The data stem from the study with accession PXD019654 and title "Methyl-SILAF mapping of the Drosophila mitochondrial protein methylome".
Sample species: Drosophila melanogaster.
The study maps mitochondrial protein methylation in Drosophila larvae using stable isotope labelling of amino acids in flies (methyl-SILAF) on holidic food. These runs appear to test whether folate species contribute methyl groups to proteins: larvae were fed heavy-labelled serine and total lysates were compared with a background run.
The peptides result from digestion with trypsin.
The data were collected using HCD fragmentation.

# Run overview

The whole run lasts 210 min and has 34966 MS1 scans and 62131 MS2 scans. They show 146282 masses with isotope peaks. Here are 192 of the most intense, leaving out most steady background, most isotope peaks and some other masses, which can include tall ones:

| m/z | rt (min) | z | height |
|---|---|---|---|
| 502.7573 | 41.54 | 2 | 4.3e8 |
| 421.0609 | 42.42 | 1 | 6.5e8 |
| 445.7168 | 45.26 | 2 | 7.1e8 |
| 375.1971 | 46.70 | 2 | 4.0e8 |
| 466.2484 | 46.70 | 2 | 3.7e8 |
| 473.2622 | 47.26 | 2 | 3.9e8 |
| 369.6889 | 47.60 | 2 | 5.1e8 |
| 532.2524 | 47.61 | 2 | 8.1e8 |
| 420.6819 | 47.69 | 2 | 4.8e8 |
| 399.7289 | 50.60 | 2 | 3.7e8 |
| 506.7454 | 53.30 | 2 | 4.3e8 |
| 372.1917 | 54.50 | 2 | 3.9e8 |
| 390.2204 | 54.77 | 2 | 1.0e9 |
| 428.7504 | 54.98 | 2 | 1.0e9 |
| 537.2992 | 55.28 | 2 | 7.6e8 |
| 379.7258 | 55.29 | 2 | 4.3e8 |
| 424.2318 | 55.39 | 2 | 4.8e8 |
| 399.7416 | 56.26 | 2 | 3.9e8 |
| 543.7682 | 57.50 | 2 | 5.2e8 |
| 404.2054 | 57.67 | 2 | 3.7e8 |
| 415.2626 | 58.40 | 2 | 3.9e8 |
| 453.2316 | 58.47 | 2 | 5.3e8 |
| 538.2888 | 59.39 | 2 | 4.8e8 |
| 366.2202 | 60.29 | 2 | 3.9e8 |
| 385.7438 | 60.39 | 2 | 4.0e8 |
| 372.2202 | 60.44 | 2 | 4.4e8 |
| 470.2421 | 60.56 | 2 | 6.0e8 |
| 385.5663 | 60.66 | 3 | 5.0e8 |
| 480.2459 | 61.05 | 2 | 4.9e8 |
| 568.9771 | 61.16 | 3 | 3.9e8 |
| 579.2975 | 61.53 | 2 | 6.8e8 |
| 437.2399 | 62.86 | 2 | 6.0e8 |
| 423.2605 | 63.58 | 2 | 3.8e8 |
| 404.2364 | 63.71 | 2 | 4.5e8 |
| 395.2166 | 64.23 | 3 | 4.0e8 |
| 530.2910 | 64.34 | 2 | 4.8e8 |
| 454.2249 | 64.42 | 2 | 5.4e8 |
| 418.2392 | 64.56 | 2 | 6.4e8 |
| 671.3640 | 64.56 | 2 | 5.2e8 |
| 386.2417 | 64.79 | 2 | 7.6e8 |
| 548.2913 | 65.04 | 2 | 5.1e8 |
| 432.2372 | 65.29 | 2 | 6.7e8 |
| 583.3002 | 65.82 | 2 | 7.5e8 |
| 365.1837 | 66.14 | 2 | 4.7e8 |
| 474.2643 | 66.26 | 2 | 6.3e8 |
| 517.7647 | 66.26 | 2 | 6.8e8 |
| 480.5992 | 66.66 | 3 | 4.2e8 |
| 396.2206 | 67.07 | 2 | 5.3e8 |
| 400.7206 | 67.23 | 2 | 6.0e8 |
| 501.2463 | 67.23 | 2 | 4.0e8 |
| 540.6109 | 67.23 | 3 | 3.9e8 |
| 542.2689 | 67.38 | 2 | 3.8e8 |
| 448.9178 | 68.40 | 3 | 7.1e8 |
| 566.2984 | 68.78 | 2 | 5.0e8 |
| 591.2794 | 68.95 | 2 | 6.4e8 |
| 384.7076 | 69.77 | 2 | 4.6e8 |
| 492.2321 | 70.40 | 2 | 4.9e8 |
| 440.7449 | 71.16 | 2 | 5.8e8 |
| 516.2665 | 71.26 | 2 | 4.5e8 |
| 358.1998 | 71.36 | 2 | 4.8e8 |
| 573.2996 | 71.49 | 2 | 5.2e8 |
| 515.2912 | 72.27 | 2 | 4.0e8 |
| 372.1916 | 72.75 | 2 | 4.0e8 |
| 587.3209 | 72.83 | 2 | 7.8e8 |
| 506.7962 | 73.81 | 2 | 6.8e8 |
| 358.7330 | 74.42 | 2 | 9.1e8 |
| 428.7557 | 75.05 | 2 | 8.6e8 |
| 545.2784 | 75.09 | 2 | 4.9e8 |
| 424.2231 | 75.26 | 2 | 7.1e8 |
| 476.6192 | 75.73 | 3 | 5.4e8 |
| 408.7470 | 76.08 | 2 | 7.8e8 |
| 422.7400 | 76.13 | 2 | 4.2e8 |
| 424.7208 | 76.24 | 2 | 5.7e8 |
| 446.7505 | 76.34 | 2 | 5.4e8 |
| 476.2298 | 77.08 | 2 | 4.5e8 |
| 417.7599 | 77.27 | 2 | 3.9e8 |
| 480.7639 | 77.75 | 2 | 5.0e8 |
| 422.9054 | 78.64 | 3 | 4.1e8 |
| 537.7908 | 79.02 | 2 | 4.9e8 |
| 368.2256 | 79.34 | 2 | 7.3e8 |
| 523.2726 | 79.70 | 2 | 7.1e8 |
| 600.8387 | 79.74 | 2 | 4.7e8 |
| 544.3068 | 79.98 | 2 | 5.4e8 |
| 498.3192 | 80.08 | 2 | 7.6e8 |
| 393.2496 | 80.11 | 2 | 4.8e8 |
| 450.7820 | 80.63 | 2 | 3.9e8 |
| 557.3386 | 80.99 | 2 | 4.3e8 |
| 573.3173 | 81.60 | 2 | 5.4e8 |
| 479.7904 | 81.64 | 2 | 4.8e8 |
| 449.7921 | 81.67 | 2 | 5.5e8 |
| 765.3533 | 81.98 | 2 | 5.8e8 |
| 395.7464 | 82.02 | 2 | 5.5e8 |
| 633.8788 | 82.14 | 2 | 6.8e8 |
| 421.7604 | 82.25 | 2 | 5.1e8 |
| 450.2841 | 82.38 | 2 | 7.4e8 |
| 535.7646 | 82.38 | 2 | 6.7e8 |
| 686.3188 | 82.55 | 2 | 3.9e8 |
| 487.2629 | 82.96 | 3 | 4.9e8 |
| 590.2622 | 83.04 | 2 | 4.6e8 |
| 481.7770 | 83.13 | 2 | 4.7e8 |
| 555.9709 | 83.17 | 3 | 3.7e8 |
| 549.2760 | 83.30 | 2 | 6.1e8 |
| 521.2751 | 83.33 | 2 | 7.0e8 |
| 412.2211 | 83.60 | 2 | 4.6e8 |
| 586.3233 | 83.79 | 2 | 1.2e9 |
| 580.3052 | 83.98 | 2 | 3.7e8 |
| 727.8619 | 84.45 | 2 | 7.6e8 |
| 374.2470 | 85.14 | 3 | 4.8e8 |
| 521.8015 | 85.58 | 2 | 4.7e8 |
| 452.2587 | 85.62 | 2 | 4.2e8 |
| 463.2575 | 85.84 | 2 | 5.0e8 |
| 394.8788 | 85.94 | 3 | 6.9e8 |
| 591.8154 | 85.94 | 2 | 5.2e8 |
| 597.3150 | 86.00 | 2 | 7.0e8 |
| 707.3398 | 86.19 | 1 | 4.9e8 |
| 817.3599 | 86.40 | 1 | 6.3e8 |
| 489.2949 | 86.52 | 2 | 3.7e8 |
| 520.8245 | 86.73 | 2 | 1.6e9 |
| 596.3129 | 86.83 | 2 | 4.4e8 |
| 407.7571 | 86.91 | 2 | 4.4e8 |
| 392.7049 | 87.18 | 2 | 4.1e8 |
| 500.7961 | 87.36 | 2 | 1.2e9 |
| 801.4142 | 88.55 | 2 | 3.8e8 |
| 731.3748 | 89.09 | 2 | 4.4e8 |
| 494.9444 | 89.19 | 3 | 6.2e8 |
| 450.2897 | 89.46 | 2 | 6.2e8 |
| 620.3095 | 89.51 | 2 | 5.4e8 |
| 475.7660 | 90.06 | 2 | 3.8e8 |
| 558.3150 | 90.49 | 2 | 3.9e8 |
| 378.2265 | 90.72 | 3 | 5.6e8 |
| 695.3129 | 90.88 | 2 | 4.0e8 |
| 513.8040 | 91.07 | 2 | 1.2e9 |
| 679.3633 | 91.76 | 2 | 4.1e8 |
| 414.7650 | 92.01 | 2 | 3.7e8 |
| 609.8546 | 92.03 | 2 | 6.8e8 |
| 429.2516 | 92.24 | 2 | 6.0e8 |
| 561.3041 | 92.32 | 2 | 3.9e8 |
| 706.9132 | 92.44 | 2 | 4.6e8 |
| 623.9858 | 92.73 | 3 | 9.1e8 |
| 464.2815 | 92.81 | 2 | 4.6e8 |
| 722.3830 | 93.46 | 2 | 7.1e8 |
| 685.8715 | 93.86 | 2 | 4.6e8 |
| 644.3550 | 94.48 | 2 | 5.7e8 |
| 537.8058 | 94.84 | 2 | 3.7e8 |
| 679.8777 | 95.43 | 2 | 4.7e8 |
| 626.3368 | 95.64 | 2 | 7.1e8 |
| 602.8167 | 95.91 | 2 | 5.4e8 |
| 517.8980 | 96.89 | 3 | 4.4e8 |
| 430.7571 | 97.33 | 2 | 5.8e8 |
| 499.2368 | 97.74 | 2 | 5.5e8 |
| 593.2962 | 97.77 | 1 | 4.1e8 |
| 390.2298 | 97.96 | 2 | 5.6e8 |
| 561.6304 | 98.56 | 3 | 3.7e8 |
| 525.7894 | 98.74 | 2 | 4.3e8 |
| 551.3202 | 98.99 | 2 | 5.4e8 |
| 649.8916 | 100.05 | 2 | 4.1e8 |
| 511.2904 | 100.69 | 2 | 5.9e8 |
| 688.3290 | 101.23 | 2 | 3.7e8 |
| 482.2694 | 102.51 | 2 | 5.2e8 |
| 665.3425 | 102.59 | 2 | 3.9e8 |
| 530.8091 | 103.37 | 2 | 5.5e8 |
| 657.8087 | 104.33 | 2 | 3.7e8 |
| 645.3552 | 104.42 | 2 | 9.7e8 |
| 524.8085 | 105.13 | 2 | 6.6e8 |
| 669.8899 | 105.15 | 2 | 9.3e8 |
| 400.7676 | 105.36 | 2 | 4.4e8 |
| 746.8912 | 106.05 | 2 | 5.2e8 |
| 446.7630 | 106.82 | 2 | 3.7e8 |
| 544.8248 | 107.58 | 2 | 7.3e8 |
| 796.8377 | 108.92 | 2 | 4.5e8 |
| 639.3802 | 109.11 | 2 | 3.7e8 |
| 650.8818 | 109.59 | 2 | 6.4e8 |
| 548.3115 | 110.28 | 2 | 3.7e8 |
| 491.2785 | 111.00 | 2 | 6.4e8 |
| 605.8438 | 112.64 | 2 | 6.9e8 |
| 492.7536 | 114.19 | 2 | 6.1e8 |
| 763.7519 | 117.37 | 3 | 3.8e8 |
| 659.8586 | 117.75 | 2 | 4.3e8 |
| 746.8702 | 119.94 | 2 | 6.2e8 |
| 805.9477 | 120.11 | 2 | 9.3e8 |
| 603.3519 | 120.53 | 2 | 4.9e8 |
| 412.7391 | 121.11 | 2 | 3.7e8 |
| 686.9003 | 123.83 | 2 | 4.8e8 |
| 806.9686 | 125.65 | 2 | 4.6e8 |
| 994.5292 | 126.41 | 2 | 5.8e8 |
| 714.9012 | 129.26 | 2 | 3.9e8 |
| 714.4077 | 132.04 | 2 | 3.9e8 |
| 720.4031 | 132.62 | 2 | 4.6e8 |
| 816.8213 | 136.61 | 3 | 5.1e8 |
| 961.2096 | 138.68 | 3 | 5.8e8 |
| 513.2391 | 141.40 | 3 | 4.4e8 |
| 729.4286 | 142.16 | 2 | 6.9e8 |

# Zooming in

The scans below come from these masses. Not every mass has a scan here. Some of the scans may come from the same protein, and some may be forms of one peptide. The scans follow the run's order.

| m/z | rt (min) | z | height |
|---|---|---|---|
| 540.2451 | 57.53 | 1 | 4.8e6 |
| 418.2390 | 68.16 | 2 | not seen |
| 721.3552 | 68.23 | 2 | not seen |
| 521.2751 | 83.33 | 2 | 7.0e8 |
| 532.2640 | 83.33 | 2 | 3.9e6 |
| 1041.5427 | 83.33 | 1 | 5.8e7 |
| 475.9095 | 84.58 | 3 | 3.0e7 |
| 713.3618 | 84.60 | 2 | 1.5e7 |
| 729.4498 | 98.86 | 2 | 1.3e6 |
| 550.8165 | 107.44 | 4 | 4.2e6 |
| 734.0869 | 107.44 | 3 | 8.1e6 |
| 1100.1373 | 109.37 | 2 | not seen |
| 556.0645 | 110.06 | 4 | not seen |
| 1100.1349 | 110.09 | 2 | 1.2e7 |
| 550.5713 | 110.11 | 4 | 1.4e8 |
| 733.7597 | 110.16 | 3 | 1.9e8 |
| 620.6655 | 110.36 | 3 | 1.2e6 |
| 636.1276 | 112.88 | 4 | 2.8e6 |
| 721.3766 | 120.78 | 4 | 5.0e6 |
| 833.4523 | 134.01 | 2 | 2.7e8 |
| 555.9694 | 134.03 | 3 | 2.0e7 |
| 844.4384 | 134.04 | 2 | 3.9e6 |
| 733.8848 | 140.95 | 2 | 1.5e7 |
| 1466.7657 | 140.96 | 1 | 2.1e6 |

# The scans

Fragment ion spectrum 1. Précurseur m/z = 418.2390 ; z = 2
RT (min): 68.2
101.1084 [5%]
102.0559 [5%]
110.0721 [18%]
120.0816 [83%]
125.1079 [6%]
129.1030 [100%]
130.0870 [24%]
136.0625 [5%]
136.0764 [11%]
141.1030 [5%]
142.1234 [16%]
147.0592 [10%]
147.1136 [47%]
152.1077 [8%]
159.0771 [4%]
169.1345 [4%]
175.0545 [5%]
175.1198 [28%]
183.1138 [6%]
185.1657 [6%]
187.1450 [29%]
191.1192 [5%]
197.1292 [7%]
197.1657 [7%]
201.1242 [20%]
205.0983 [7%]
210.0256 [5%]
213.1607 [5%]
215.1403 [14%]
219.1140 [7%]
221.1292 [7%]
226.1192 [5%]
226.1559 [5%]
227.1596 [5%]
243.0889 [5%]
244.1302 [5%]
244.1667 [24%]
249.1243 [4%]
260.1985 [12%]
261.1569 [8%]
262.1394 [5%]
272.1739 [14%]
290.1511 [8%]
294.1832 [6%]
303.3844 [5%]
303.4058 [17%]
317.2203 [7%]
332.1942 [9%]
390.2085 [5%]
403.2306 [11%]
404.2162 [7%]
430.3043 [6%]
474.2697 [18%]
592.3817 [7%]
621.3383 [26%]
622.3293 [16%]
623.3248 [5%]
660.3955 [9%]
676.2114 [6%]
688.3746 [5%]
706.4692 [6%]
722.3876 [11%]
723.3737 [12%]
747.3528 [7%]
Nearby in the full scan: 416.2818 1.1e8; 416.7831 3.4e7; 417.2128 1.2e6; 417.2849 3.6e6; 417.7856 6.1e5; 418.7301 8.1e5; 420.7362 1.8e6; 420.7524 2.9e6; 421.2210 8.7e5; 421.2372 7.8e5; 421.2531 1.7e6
ID: LTFAAANK - near certain, 99%
Protein: ATP synthase F(1) complex subunit delta, mitochondrial (ATPsyndelta, Q9W2X6)
Annotation: 129.1030 -> y1-H2O, 120.0816 -> imm. F, 147.1136 -> y1, 187.1450 -> a2, 621.3383 -> y6, 130.0870 -> y1-NH3, 474.2697 -> y5, 215.1403 -> b2, 722.3876 -> y7, 403.2306 -> y4, 332.1942 -> y3, 261.1569 -> y2, 290.1511 -> internal-FAA, 197.1292 -> b2-H2O, 101.1084 -> imm. K, 244.1302 -> y2-NH3

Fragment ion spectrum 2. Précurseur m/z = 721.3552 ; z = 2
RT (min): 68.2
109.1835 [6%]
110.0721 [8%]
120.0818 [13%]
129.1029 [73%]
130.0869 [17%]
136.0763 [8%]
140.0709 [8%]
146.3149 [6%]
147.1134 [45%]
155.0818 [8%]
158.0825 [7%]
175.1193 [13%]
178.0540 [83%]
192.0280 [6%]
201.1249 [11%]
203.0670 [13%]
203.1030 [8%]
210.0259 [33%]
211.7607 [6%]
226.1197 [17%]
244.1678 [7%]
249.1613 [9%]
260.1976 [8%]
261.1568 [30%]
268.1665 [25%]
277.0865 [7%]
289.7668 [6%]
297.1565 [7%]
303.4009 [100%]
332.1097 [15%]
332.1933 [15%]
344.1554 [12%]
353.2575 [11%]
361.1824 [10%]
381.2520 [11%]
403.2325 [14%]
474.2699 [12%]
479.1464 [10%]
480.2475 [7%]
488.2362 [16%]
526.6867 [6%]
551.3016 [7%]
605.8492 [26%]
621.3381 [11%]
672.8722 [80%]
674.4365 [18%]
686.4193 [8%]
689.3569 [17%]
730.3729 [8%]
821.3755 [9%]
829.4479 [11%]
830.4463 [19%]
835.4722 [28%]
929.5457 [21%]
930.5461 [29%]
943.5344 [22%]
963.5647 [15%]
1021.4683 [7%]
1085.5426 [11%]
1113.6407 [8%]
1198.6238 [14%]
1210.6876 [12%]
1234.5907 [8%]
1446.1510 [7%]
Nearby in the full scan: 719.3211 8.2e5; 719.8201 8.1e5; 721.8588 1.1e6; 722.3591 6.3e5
Against scan 1, the neutral mass is about 606.23 Da heavier. The peaks in common include that scan's y1, y2, y3, y4, y5 and y6. Moved by the same mass: that scan's b2 to 821.3755 (b7 here).
ID: SDEM(ox)KLTFAAANK - near certain, 99%
Protein: ATP synthase F(1) complex subunit delta, mitochondrial (ATPsyndelta, Q9W2X6)
Annotation: 129.1029 -> y1-H2O, 147.1134 -> y1, 261.1568 -> y2, 835.4722 -> y8, 130.0869 -> y1-NH3, 689.3569 -> precursor-CH4SO²⁺, 332.1097 -> b3, 332.1933 -> y3, 963.5647 -> y9, 403.2325 -> y4, 120.0818 -> imm. F, 203.0670 -> b2, 474.2699 -> y5, 621.3381 -> y6, 479.1464 -> b4, 821.3755 -> b7, 1021.4683 -> b9-H2O

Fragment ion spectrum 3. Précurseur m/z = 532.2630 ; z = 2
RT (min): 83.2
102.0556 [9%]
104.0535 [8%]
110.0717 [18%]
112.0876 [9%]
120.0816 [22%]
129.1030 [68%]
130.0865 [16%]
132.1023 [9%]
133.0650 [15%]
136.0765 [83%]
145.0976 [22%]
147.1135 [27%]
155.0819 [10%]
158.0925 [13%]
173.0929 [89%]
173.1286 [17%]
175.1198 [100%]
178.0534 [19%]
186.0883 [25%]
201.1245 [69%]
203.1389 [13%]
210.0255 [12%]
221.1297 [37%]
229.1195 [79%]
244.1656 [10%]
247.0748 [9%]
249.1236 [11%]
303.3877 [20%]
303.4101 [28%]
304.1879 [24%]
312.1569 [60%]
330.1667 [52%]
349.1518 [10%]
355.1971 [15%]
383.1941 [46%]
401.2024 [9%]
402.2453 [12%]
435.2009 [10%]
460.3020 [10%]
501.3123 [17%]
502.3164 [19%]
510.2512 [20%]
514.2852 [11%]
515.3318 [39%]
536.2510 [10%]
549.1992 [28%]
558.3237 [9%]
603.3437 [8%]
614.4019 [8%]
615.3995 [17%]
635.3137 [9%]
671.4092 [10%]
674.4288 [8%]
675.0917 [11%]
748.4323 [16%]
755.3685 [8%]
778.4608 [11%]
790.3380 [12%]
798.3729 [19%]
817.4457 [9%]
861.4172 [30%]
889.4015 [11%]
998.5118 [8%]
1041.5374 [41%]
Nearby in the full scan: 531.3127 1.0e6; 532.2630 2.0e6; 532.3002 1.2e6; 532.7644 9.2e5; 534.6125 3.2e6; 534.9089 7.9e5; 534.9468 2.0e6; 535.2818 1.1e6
ID: TFYDAAVVR, carrying a sodium ion in place of a proton (+21.982 Da) at an undetermined site - very likely, 90%
Protein: ATP synthase F(1) complex subunit delta, mitochondrial (ATPsyndelta, Q9W2X6)
Annotation: 175.1198 -> y1, 136.0765 -> imm. Y, 515.3318 -> y5, 221.1297 -> a2, 861.4172 -> a8, 549.1992 -> b4, 120.0816 -> imm. F, 798.3729 -> y7-NH3, 158.0925 -> y1-NH3, 790.3380 -> b7, 889.4015 -> b8, 249.1236 -> b2, 112.0876 -> imm. R-NH3, 635.3137 -> y6-NH3

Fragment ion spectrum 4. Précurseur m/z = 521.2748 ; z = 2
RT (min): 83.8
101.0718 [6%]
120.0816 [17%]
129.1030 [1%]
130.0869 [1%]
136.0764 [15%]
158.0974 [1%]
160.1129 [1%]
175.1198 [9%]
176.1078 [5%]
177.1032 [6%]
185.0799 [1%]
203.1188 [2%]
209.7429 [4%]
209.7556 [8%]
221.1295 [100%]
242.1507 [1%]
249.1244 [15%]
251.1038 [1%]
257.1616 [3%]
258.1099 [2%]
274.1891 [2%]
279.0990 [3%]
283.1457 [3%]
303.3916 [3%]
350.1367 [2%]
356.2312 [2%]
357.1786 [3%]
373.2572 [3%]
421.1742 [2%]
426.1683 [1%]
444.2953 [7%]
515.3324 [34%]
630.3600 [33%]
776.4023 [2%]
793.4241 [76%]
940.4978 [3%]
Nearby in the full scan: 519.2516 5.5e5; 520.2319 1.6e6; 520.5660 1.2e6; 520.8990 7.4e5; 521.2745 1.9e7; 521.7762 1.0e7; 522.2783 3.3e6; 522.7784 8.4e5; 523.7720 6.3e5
Relative to scan 3, the neutral mass is about 21.98 Da lighter. Recurring here: scan 3's b2, y1 and y5.
ID: TFYDAAVVR - near certain, 99%
Protein: ATP synthase F(1) complex subunit delta, mitochondrial (ATPsyndelta, Q9W2X6)
Annotation: 221.1295 -> a2, 793.4241 -> y7, 515.3324 -> y5, 630.3600 -> y6, 120.0816 -> imm. F, 249.1244 -> b2, 136.0764 -> imm. Y, 175.1198 -> y1, 444.2953 -> y4, 373.2572 -> y3, 940.4978 -> y8, 257.1616 -> y2-NH3, 279.0990 -> internal-YD, 357.1786 -> internal-DAAV, 274.1891 -> y2, 258.1099 -> internal-DAA, 421.1742 -> internal-YDAA, 776.4023 -> y7-NH3, 350.1367 -> internal-YDA, 356.2312 -> y3-NH3, 426.1683 -> internal-FYD, 242.1507 -> internal-AAV, 251.1038 -> internal-YD-CO

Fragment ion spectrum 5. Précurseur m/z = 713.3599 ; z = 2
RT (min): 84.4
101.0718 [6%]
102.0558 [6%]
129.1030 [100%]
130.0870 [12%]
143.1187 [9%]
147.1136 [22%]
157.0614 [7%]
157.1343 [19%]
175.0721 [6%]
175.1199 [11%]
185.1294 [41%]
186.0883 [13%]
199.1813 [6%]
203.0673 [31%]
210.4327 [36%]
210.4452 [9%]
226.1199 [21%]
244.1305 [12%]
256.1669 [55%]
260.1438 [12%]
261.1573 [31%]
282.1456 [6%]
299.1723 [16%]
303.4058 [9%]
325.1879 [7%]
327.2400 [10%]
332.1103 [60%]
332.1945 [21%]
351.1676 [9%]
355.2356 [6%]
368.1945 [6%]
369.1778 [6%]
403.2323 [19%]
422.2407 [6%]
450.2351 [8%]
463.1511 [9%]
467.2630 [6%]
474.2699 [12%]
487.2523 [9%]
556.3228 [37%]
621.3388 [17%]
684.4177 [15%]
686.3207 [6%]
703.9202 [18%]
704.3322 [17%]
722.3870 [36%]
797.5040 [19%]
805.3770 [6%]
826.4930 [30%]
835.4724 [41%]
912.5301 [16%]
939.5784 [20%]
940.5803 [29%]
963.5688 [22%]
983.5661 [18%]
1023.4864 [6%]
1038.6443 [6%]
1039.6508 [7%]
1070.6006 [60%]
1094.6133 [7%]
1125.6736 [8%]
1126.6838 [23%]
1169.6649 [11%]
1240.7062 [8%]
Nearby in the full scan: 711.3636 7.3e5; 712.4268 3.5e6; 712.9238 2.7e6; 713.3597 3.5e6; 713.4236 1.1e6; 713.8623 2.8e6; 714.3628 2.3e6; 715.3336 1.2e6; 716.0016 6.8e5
Against scan 2, the neutral mass is about 15.99 Da lighter. Recurring here: that scan's y1, y2, y3, y4, y5, y6, y8 and y9. Shifted by that mass: that scan's b4 to 463.1511, b7 to 805.3770.
ID: SDEMKLTFAAANK - near certain, 99%
Protein: ATP synthase F(1) complex subunit delta, mitochondrial (ATPsyndelta, Q9W2X6)
Annotation: 129.1030 -> y1-H2O, 332.1103 -> b3, 835.4724 -> y8, 722.3870 -> y7, 261.1573 -> y2, 203.0673 -> b2, 147.1136 -> y1, 963.5688 -> y9, 332.1945 -> y3, 403.2323 -> y4, 621.3388 -> y6, 704.3322 -> b6, 474.2699 -> y5, 130.0870 -> y1-NH3, 244.1305 -> y2-NH3, 463.1511 -> b4, 1094.6133 -> y10, 102.0558 -> imm. E, 1023.4864 -> b9, 805.3770 -> b7, 686.3207 -> b6-H2O, 175.0721 -> a2

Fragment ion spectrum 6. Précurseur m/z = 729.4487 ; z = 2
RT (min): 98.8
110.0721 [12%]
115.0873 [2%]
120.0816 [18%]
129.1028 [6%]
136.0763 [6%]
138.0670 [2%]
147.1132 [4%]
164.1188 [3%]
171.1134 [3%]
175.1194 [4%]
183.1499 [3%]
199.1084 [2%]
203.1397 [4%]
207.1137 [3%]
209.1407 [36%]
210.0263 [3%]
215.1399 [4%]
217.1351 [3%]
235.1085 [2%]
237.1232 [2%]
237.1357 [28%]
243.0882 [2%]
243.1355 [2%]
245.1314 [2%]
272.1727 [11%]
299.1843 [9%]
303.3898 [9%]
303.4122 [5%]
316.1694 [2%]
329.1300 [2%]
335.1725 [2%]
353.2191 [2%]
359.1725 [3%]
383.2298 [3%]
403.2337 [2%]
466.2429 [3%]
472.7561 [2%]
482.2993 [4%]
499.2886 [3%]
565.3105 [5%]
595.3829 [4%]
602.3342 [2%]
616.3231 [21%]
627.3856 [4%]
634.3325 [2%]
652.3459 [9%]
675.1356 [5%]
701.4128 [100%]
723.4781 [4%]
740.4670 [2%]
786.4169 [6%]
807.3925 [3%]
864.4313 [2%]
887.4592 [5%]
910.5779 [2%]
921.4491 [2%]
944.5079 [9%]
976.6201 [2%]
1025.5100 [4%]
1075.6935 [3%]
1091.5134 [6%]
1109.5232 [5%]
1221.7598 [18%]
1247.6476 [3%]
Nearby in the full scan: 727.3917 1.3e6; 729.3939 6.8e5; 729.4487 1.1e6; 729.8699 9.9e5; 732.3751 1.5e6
ID: HVPTLAVLKPGVVQ - toss-up, 55% or something else - toss-up, 45%
Protein: ATP synthase F(1) complex subunit delta, mitochondrial (ATPsyndelta, Q9W2X6), if the peptide is right
Annotation: 209.1407 -> a2, 237.1357 -> b2, 1221.7598 -> y12, 110.0721 -> imm. H, 595.3829 -> internal-PTLAVL, 627.3856 -> y6, 482.2993 -> internal-PTLAV, 383.2298 -> internal-PTLA, 499.2886 -> y5, 740.4670 -> y7, 910.5779 -> y9, 353.2191 -> internal-PGVV

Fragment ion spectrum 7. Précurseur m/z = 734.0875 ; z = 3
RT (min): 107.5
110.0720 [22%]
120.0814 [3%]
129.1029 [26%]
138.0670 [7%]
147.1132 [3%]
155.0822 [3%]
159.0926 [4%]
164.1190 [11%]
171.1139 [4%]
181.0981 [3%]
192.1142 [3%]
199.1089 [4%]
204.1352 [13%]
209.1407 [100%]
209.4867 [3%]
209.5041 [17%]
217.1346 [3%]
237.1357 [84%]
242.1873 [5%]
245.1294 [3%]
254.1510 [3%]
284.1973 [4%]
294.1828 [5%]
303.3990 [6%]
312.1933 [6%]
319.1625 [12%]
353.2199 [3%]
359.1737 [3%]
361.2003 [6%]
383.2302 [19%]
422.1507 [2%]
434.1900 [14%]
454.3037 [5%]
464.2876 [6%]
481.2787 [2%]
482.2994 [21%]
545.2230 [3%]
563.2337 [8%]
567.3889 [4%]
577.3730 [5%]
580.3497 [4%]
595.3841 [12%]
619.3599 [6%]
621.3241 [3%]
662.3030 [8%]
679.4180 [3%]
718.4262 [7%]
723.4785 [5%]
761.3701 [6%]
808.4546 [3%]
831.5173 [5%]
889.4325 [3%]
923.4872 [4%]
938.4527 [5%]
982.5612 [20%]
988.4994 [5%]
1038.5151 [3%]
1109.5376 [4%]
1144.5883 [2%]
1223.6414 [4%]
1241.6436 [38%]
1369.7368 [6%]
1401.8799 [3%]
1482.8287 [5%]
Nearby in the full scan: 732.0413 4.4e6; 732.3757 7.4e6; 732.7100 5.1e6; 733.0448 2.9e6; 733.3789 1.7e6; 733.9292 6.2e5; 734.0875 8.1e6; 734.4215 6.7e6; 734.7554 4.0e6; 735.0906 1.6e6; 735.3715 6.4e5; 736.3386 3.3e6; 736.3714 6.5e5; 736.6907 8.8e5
ID: HVPTLAVLKPGVVQVVEN(deam)DGK - near certain, 99%
Protein: ATP synthase F(1) complex subunit delta, mitochondrial (ATPsyndelta, Q9W2X6)
Annotation: 209.1407 -> a2, 237.1357 -> b2, 1241.6436 -> y12, 129.1029 -> y1-H2O, 110.0720 -> imm. H, 482.2994 -> internal-PTLAV, 982.5612 -> y19²⁺, 383.2302 -> internal-PTLA, 434.1900 -> y4, 204.1352 -> y2, 595.3841 -> internal-PTLAVL, 319.1625 -> y3, 563.2337 -> y5, 662.3030 -> y6, 718.4262 -> b7, 312.1933 -> internal-PTL, 1369.7368 -> y13, 761.3701 -> y7, 619.3599 -> b6, 242.1873 -> internal-LK, 831.5173 -> b8, 294.1828 -> internal-PTL-H2O, 1482.8287 -> y14, 988.4994 -> y9, 284.1973 -> internal-LAV, 171.1139 -> internal-AV, 1223.6414 -> y12-H2O, 580.3497 -> internal-PGVVQV, 199.1089 -> internal-PT, 181.0981 -> internal-PT-H2O, 621.3241 -> y12²⁺, 889.4325 -> y8, 147.1132 -> y1, 254.1510 -> internal-PGV, 545.2230 -> y5-H2O, 155.0822 -> internal-PG, 353.2199 -> internal-PGVV, 481.2787 -> internal-PGVVQ, 1144.5883 -> y11

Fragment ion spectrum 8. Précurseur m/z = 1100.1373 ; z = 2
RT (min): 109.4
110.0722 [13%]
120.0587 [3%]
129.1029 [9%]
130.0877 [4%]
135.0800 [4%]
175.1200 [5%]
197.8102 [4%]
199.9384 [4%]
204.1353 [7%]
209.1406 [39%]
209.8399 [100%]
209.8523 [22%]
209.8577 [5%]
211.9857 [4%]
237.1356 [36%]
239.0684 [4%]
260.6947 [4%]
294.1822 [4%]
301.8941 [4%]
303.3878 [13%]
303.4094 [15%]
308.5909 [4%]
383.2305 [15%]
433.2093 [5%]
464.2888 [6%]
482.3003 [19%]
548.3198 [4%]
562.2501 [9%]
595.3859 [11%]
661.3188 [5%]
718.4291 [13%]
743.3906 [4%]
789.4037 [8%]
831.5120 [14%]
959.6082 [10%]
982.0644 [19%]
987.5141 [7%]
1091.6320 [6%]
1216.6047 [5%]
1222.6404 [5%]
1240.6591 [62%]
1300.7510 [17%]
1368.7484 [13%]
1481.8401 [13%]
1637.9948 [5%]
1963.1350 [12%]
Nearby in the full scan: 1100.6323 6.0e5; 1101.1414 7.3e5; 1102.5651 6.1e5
Relative to scan 7, this peptide measures about 0.98 Da lighter. Recurring here: that scan's b2, b7, b8 and y2. Shifted by that mass: that scan's y4 to 433.2093, y5 to 562.2501, y6 to 661.3188, y9 to 987.5141, y12 to 1240.6591.
ID: HVPTLAVLKPGVVQVVENDGK - near certain, 99%
Protein: ATP synthase F(1) complex subunit delta, mitochondrial (ATPsyndelta, Q9W2X6)
Annotation: 1240.6591 -> y12, 209.1406 -> a2, 237.1356 -> b2, 482.3003 -> internal-PTLAV, 982.0644 -> y19²⁺, 383.2305 -> internal-PTLA, 831.5120 -> b8, 1368.7484 -> y13, 1481.8401 -> y14, 110.0722 -> imm. H, 718.4291 -> b7, 1963.1350 -> y19, 595.3859 -> internal-PTLAVL, 959.6082 -> b9, 562.2501 -> y5, 129.1029 -> y1-H2O, 987.5141 -> y9, 204.1353 -> y2, 661.3188 -> y6, 1222.6404 -> y12-H2O, 433.2093 -> y4, 548.3198 -> b5, 130.0877 -> y1-NH3

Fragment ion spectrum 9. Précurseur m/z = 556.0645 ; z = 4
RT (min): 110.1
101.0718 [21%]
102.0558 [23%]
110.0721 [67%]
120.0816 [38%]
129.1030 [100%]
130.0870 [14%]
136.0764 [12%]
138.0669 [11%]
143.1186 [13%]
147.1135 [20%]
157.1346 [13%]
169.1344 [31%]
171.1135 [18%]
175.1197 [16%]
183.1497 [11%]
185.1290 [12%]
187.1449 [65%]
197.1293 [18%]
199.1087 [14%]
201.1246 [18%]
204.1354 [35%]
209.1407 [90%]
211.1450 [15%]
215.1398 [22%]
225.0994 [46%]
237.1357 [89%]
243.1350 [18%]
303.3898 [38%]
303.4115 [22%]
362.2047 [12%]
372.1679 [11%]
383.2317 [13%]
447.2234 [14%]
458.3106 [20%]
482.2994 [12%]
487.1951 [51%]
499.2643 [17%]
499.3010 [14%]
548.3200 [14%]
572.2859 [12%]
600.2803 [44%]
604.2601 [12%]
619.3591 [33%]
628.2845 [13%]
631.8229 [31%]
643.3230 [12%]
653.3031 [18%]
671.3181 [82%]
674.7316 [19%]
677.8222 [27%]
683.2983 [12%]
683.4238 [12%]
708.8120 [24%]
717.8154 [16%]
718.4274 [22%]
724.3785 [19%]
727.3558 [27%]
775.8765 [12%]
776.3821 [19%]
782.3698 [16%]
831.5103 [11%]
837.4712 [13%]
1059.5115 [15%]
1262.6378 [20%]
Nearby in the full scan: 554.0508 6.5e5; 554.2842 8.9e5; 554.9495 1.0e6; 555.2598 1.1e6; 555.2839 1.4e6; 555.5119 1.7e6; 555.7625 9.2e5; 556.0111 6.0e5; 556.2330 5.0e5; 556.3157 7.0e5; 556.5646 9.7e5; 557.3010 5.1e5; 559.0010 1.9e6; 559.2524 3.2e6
Against scan 8, the neutral mass is about 21.97 Da heavier. Recurring here: that scan's b2, b5, b7, b8 and y2. Shifted by that mass: that scan's y6 to 683.2983, y12 to 1262.6378.
ID: HVPTLAVLKPGVVQVVENDGK, carrying a sodium ion in place of a proton (+21.982 Da) at an undetermined site - very likely, 90%
Protein: ATP synthase F(1) complex subunit delta, mitochondrial (ATPsyndelta, Q9W2X6)
Annotation: 129.1030 -> y1-H2O, 209.1407 -> a2, 237.1357 -> b2, 110.0721 -> imm. H, 204.1354 -> y2, 619.3591 -> b6, 631.8229 -> y12²⁺, 718.4274 -> b7, 101.0718 -> imm. Q, 1262.6378 -> y12, 147.1135 -> y1, 782.3698 -> y7, 130.0870 -> y1-NH3, 548.3200 -> b5, 837.4712 -> y16²⁺, 383.2317 -> internal-PTLA, 683.2983 -> y6, 482.2994 -> internal-PTLAV, 831.5103 -> b8

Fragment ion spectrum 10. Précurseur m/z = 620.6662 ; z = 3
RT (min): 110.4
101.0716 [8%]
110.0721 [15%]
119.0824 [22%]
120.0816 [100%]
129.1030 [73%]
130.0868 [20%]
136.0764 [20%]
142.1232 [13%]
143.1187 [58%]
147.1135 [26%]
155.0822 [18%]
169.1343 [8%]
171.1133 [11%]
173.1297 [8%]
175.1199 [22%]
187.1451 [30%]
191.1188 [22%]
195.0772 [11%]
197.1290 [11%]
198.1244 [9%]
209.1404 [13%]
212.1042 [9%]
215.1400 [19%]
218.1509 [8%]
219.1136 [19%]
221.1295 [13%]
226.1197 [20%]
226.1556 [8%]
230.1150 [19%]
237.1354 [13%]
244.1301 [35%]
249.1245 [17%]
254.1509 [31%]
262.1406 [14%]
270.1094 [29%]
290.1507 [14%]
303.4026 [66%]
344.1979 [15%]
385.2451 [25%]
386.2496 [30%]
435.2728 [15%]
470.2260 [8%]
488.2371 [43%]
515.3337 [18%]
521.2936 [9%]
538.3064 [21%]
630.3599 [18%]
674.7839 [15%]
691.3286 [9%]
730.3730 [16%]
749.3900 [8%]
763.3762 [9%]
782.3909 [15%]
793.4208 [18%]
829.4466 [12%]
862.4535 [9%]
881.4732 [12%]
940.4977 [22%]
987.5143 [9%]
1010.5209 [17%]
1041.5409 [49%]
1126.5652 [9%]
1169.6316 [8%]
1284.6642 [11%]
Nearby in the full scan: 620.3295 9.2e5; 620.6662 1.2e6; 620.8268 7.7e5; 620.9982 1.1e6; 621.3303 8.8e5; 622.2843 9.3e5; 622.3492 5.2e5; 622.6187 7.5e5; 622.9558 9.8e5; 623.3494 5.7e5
ID: LTFAAAN(deam)KTFYDAAVVR isolated at M+1 - very likely, 90%
Protein: ATP synthase F(1) complex subunit delta, mitochondrial (ATPsyndelta, Q9W2X6)
Annotation: 120.0816 -> imm. F, 1041.5409 -> y9, 187.1451 -> a2, 175.1199 -> y1, 940.4977 -> y8, 136.0764 -> imm. Y, 215.1400 -> b2, 515.3337 -> y5, 630.3599 -> y6, 793.4208 -> y7, 344.1979 -> b3-H2O, 290.1507 -> internal-FAA, 1284.6642 -> y11, 197.1290 -> b2-H2O, 1169.6316 -> y10, 749.3900 -> y14²⁺

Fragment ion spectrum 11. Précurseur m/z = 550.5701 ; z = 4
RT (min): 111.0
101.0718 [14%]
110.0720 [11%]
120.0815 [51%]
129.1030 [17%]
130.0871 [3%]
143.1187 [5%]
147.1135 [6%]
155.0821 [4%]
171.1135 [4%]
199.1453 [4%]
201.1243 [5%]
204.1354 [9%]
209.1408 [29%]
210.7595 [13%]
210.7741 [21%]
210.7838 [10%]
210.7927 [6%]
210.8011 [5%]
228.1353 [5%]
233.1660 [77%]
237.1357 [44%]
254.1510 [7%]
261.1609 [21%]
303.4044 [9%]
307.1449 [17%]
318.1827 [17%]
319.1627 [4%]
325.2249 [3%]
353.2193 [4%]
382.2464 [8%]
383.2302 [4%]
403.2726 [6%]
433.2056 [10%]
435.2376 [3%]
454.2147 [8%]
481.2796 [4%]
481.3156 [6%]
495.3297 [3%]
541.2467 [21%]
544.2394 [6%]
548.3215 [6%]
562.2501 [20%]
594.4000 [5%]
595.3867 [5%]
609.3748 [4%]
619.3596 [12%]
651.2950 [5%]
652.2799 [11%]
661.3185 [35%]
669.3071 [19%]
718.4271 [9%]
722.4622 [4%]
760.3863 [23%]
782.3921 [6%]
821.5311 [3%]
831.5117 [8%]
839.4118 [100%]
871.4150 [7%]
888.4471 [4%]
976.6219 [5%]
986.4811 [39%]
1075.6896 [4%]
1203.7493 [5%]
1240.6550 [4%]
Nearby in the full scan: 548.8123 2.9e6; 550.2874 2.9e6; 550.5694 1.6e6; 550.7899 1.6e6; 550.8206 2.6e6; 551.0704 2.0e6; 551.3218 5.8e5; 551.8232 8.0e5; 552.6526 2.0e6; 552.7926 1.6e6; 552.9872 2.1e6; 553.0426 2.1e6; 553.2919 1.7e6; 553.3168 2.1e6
The same neutral mass as scan 8, in a different charge state, but 2 min later. Recurring here: scan 8's b5, b7, b8, y2, y4, y5, y6 and y12.
ID: HVPTLAVLKPGVVQVVENDGK - near certain, 99%
Protein: ATP synthase F(1) complex subunit delta, mitochondrial (ATPsyndelta, Q9W2X6)
Annotation: 237.1357 -> b2, 661.3185 -> y6, 209.1408 -> a2, 760.3863 -> y7, 562.2501 -> y5, 129.1030 -> y1-H2O, 101.0718 -> imm. Q, 619.3596 -> b6, 110.0720 -> imm. H, 433.2056 -> y4, 204.1354 -> y2, 718.4271 -> b7, 382.2464 -> internal-KPGV, 831.5117 -> b8, 871.4150 -> y8-NH3, 254.1510 -> internal-PGV, 544.2394 -> y5-H2O, 548.3215 -> b5, 147.1135 -> y1, 595.3867 -> internal-PTLAVL, 319.1627 -> y3, 383.2302 -> internal-PTLA, 353.2193 -> internal-PGVV, 481.2796 -> internal-PGVVQ, 888.4471 -> y8, 1240.6550 -> y12, 130.0871 -> y1-NH3, 435.2376 -> b4
Looks chimeric with: IFGIQSFC(cam)K [z=2] - 261.1609 -> b2, 307.1449 -> y2, 318.1827 -> b3, 454.2147 -> y3, 541.2467 -> y4, 669.3071 -> y5, 782.3921 -> y6, 839.4118 -> y7, 986.4811 -> y8

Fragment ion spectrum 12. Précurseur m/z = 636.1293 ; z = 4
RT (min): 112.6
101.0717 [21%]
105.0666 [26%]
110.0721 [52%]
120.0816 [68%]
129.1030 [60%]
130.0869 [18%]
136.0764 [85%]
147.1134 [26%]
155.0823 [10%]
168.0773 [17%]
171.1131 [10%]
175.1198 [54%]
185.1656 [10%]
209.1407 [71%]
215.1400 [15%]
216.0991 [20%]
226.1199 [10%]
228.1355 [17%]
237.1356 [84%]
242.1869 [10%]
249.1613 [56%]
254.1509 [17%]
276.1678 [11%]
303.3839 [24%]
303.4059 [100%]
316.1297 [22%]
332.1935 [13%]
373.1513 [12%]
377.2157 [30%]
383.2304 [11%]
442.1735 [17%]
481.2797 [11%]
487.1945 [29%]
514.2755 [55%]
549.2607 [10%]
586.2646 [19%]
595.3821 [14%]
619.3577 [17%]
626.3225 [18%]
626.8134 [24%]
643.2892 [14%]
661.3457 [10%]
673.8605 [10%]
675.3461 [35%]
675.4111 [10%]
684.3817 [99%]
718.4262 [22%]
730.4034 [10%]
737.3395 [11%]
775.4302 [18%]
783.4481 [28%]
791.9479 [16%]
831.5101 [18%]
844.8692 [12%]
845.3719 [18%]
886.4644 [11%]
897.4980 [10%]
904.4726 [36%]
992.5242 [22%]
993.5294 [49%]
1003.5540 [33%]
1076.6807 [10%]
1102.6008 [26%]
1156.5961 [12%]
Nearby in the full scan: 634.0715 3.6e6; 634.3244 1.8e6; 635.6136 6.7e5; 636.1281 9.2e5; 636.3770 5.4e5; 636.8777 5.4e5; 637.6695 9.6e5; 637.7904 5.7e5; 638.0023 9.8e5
Against scan 8, the neutral mass is about 342.23 Da heavier. Recurring here: that scan's b2, b7 and b8. Moved by the same mass: scan 8's y4 to 775.4302 (y7 here), y5 to 904.4726 (y8 here), y6 to 1003.5540 (y9 here).
ID: HVPTLAVLKPGVVQVVENDGKTLK - very likely, 90%
Protein: ATP synthase F(1) complex subunit delta, mitochondrial (ATPsyndelta, Q9W2X6)
Annotation: 237.1356 -> b2, 209.1407 -> a2, 129.1030 -> y1-H2O, 110.0721 -> imm. H, 904.4726 -> y8, 1003.5540 -> y9, 147.1134 -> y1, 1102.6008 -> y10, 718.4262 -> b7, 101.0717 -> imm. Q, 831.5101 -> b8, 130.0869 -> y1-NH3, 775.4302 -> y7, 619.3577 -> b6, 254.1509 -> internal-PGV, 791.9479 -> y15²⁺, 595.3821 -> internal-PTLAVL, 383.2304 -> internal-PTLA, 886.4644 -> y8-H2O, 481.2797 -> internal-PGVVQ, 242.1869 -> y2-H2O

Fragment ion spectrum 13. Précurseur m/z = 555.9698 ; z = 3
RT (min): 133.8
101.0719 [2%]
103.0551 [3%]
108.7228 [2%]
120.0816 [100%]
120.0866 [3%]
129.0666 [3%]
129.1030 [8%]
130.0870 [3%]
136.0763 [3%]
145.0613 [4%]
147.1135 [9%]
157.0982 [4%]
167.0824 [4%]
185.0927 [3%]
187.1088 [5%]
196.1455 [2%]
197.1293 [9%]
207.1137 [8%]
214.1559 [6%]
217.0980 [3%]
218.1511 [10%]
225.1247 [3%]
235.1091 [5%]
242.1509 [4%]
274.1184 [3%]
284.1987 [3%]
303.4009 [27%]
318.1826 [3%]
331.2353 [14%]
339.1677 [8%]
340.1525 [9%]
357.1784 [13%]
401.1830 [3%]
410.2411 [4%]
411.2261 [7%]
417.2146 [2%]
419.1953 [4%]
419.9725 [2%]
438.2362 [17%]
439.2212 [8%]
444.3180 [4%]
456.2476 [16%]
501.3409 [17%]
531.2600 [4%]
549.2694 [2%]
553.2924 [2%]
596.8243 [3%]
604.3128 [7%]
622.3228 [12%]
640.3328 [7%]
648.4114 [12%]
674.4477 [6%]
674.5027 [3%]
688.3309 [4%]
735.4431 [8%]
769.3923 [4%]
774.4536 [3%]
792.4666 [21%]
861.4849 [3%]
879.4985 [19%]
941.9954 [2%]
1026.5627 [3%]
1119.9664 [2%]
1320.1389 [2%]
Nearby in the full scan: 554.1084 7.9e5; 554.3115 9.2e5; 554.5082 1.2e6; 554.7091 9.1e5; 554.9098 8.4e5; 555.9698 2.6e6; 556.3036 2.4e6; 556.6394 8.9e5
ID: QIDVPSFSGSFGILAK - near certain, 99%
Protein: ATP synthase F(1) complex subunit delta, mitochondrial (ATPsyndelta, Q9W2X6)
Annotation: 120.0816 -> imm. F, 792.4666 -> y8, 879.4985 -> y9, 438.2362 -> b4-H2O, 501.3409 -> y5, 456.2476 -> b4, 331.2353 -> y3, 357.1784 -> b3, 622.3228 -> b6-H2O, 648.4114 -> y6, 218.1511 -> y2, 147.1135 -> y1, 340.1525 -> b3-NH3, 197.1293 -> internal-VP, 207.1137 -> internal-SF-CO, 129.1030 -> y1-H2O, 735.4431 -> y7, 439.2212 -> b4-NH3, 339.1677 -> b3-H2O, 640.3328 -> b6, 214.1559 -> a2, 235.1091 -> internal-SF, 145.0613 -> internal-SG, 242.1509 -> b2, 444.3180 -> y4, 157.0982 -> internal-PS-CO, 769.3923 -> b7-H2O, 419.1953 -> internal-PSFS, 167.0824 -> internal-PS-H2O, 185.0927 -> internal-PS, 318.1826 -> internal-FGI, 130.0870 -> y1-NH3, 225.1247 -> b2-NH3, 284.1987 -> internal-GIL, 596.8243 -> y12-H2O²⁺, 861.4849 -> y9-H2O, 217.0980 -> internal-SF-H2O, 1026.5627 -> y10, 774.4536 -> y8-H2O, 101.0719 -> a1

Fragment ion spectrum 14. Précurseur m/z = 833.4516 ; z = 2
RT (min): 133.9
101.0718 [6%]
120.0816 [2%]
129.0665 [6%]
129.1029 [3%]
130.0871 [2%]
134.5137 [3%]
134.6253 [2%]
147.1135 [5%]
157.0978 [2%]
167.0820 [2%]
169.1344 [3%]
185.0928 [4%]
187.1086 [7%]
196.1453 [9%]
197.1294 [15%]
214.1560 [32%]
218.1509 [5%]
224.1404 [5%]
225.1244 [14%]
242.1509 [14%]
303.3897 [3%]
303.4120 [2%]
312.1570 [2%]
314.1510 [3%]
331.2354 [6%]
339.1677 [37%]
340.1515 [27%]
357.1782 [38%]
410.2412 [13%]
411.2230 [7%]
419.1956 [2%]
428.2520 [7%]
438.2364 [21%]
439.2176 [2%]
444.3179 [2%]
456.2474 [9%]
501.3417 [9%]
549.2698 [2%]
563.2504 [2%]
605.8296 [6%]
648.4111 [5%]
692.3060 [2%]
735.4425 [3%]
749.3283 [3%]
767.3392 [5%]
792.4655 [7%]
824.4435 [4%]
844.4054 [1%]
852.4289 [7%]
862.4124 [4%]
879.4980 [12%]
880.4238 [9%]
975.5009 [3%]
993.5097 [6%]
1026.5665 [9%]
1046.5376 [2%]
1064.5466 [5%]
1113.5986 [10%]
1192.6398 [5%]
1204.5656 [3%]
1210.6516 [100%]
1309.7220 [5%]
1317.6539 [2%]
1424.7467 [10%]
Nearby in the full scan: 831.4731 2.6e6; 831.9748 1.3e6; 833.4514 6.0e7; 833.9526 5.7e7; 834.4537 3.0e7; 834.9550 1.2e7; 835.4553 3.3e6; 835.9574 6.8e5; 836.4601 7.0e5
Same neutral mass as scan 13, in a different charge state and at about the same time. Recurring here: that scan's y3, y4, y5, y6, y7, y8, y9 and y10.
ID: QIDVPSFSGSFGILAK - near certain, 99%
Protein: ATP synthase F(1) complex subunit delta, mitochondrial (ATPsyndelta, Q9W2X6)
Annotation: 1210.6516 -> y12, 357.1782 -> b3, 339.1677 -> b3-H2O, 214.1560 -> a2, 340.1515 -> b3-NH3, 438.2364 -> b4-H2O, 197.1294 -> internal-VP, 225.1244 -> b2-NH3, 242.1509 -> b2, 879.4980 -> y9, 1424.7467 -> y14, 1113.5986 -> y11, 501.3417 -> y5, 456.2474 -> b4, 1026.5665 -> y10, 792.4655 -> y8, 428.2520 -> a4, 101.0718 -> a1, 331.2354 -> y3, 605.8296 -> y12²⁺, 648.4111 -> y6, 224.1404 -> b2-H2O, 147.1135 -> y1, 218.1509 -> y2, 1309.7220 -> y13, 1192.6398 -> y12-H2O, 824.4435 -> precursor-H2O²⁺, 185.0928 -> internal-PS, 129.1029 -> y1-H2O, 735.4425 -> y7, 1204.5656 -> b12-H2O, 169.1344 -> internal-VP-CO, 419.1956 -> internal-PSFS, 157.0978 -> internal-PS-CO, 120.0816 -> imm. F, 130.0871 -> y1-NH3, 444.3179 -> y4, 563.2504 -> internal-PSFSGS, 1317.6539 -> b13-H2O, 312.1570 -> internal-DVP, 167.0820 -> internal-PS-H2O, 439.2176 -> b4-NH3

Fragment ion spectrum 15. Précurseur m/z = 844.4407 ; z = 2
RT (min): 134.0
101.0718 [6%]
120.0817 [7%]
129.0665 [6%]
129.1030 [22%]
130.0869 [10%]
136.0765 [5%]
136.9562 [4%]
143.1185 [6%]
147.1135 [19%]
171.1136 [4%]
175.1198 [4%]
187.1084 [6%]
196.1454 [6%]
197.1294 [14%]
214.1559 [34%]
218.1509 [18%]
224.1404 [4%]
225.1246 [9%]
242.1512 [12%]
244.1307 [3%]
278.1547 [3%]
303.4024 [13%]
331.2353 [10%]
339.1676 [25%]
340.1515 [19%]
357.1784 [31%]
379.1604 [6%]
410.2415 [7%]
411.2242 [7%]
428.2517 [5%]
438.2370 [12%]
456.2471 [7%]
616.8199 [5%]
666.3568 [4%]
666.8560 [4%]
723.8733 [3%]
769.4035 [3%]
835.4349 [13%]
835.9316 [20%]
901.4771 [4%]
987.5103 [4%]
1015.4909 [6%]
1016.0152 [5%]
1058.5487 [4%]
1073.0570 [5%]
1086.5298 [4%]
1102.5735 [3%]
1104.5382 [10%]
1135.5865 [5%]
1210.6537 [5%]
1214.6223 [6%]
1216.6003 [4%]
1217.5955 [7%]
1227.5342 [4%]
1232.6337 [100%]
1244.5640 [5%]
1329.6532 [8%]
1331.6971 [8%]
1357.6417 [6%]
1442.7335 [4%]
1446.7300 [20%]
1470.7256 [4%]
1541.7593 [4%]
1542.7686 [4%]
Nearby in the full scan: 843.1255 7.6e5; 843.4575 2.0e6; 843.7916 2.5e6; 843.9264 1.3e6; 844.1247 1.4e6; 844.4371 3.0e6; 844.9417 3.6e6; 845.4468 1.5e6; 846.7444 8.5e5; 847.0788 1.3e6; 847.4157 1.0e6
ID: no peptide assigned

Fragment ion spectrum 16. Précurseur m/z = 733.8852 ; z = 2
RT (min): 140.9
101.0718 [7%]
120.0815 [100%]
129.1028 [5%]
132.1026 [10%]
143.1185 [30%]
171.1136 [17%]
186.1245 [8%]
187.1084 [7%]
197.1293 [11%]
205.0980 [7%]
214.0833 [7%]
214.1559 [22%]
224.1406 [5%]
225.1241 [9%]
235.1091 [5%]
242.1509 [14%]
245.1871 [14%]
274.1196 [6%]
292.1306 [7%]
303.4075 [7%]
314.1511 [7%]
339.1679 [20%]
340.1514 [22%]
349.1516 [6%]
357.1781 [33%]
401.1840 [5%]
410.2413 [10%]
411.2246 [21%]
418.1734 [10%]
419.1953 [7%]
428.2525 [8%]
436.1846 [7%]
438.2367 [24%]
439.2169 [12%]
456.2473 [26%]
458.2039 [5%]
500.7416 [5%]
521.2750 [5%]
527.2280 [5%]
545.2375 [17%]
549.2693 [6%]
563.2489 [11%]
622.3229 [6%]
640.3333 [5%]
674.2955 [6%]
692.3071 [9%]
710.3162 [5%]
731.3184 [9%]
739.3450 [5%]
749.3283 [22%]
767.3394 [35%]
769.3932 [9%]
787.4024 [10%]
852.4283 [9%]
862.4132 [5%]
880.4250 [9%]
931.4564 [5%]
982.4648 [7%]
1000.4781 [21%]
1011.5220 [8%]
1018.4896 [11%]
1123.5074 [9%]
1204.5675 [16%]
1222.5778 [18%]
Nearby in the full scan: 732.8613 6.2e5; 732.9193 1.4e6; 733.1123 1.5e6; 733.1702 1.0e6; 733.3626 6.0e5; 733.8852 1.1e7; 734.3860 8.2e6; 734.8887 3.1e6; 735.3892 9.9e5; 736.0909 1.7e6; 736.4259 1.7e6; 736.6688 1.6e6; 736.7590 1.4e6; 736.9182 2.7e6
Relative to scan 13, the neutral mass is about 199.13 Da lighter. The peaks in common include that scan's b2, b3, b4 and b6. Moved by the same mass: scan 13's y3 to 132.1026 (y1 here), y4 to 245.1871 (y2 here).
ID: QIDVPSFSGSFGIL - near certain, 99%
Protein: ATP synthase F(1) complex subunit delta, mitochondrial (ATPsyndelta, Q9W2X6)
Annotation: 120.0815 -> imm. F, 357.1781 -> b3, 143.1185 -> internal-GI-CO, 456.2473 -> b4, 438.2367 -> b4-H2O, 214.1559 -> a2, 340.1514 -> b3-NH3, 1000.4781 -> b10-H2O, 339.1679 -> b3-H2O, 1222.5778 -> b12, 171.1136 -> internal-GI, 1204.5675 -> b12-H2O, 242.1509 -> b2, 245.1871 -> y2, 439.2169 -> b4-NH3, 1018.4896 -> b10, 197.1293 -> internal-VP, 563.2489 -> internal-PSFSGS, 132.1026 -> y1, 787.4024 -> b7, 769.3932 -> b7-H2O, 225.1241 -> b2-NH3, 428.2525 -> a4, 1011.5220 -> y10, 292.1306 -> internal-FSG, 419.1953 -> internal-PSFS, 101.0718 -> a1, 205.0980 -> internal-FG, 274.1196 -> internal-FSG-H2O, 622.3229 -> b6-H2O, 349.1516 -> internal-GSFG, 235.1091 -> internal-SF, 640.3333 -> b6, 224.1406 -> b2-H2O, 931.4564 -> b9

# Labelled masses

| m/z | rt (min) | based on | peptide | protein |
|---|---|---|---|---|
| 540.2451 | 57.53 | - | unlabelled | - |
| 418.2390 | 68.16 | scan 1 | LTFAAANK | ATPsyndelta |
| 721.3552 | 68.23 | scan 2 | SDEM(ox)KLTFAAANK | ATPsyndelta |
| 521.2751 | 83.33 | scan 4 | TFYDAAVVR | ATPsyndelta |
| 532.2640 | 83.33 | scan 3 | TFYDAAVVR, carrying a sodium ion in place of a proton (+21.982 Da) at an undetermined site | ATPsyndelta |
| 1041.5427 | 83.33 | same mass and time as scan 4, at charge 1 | TFYDAAVVR | ATPsyndelta |
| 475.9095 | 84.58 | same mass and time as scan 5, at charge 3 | SDEMKLTFAAANK | ATPsyndelta |
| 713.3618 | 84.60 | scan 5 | SDEMKLTFAAANK | ATPsyndelta |
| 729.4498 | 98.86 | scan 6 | HVPTLAVLKPGVVQ (uncertain) | ATPsyndelta, if the peptide is right |
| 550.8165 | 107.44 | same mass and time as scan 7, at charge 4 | HVPTLAVLKPGVVQVVEN(deam)DGK | ATPsyndelta |
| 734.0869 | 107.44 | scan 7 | HVPTLAVLKPGVVQVVEN(deam)DGK | ATPsyndelta |
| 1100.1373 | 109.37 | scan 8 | HVPTLAVLKPGVVQVVENDGK | ATPsyndelta |
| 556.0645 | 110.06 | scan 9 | HVPTLAVLKPGVVQVVENDGK, carrying a sodium ion in place of a proton (+21.982 Da) at an undetermined site | ATPsyndelta |
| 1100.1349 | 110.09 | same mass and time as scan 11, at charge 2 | HVPTLAVLKPGVVQVVENDGK | ATPsyndelta |
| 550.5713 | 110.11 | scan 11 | HVPTLAVLKPGVVQVVENDGK | ATPsyndelta |
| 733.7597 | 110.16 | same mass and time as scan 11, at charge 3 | HVPTLAVLKPGVVQVVENDGK | ATPsyndelta |
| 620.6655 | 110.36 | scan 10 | LTFAAAN(deam)KTFYDAAVVR isolated at M+1 | ATPsyndelta |
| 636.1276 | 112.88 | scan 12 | HVPTLAVLKPGVVQVVENDGKTLK | ATPsyndelta |
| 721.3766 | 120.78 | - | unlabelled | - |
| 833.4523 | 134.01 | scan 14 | QIDVPSFSGSFGILAK | ATPsyndelta |
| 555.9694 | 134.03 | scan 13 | QIDVPSFSGSFGILAK | ATPsyndelta |
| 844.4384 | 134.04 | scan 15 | unlabelled | - |
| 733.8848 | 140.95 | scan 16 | QIDVPSFSGSFGIL | ATPsyndelta |
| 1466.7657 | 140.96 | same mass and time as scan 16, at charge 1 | QIDVPSFSGSFGIL | ATPsyndelta |

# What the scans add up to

- Scans 1, 2, 3, 4, 5, 7, 8, 9, 10, 11, 12, 13, 14 and 16: 8 peptides of ATP synthase F(1) complex subunit delta, mitochondrial (ATPsyndelta, Q9W2X6). These scans cover residues 24-85 of its 157 residues. Scan 6 may belong here too.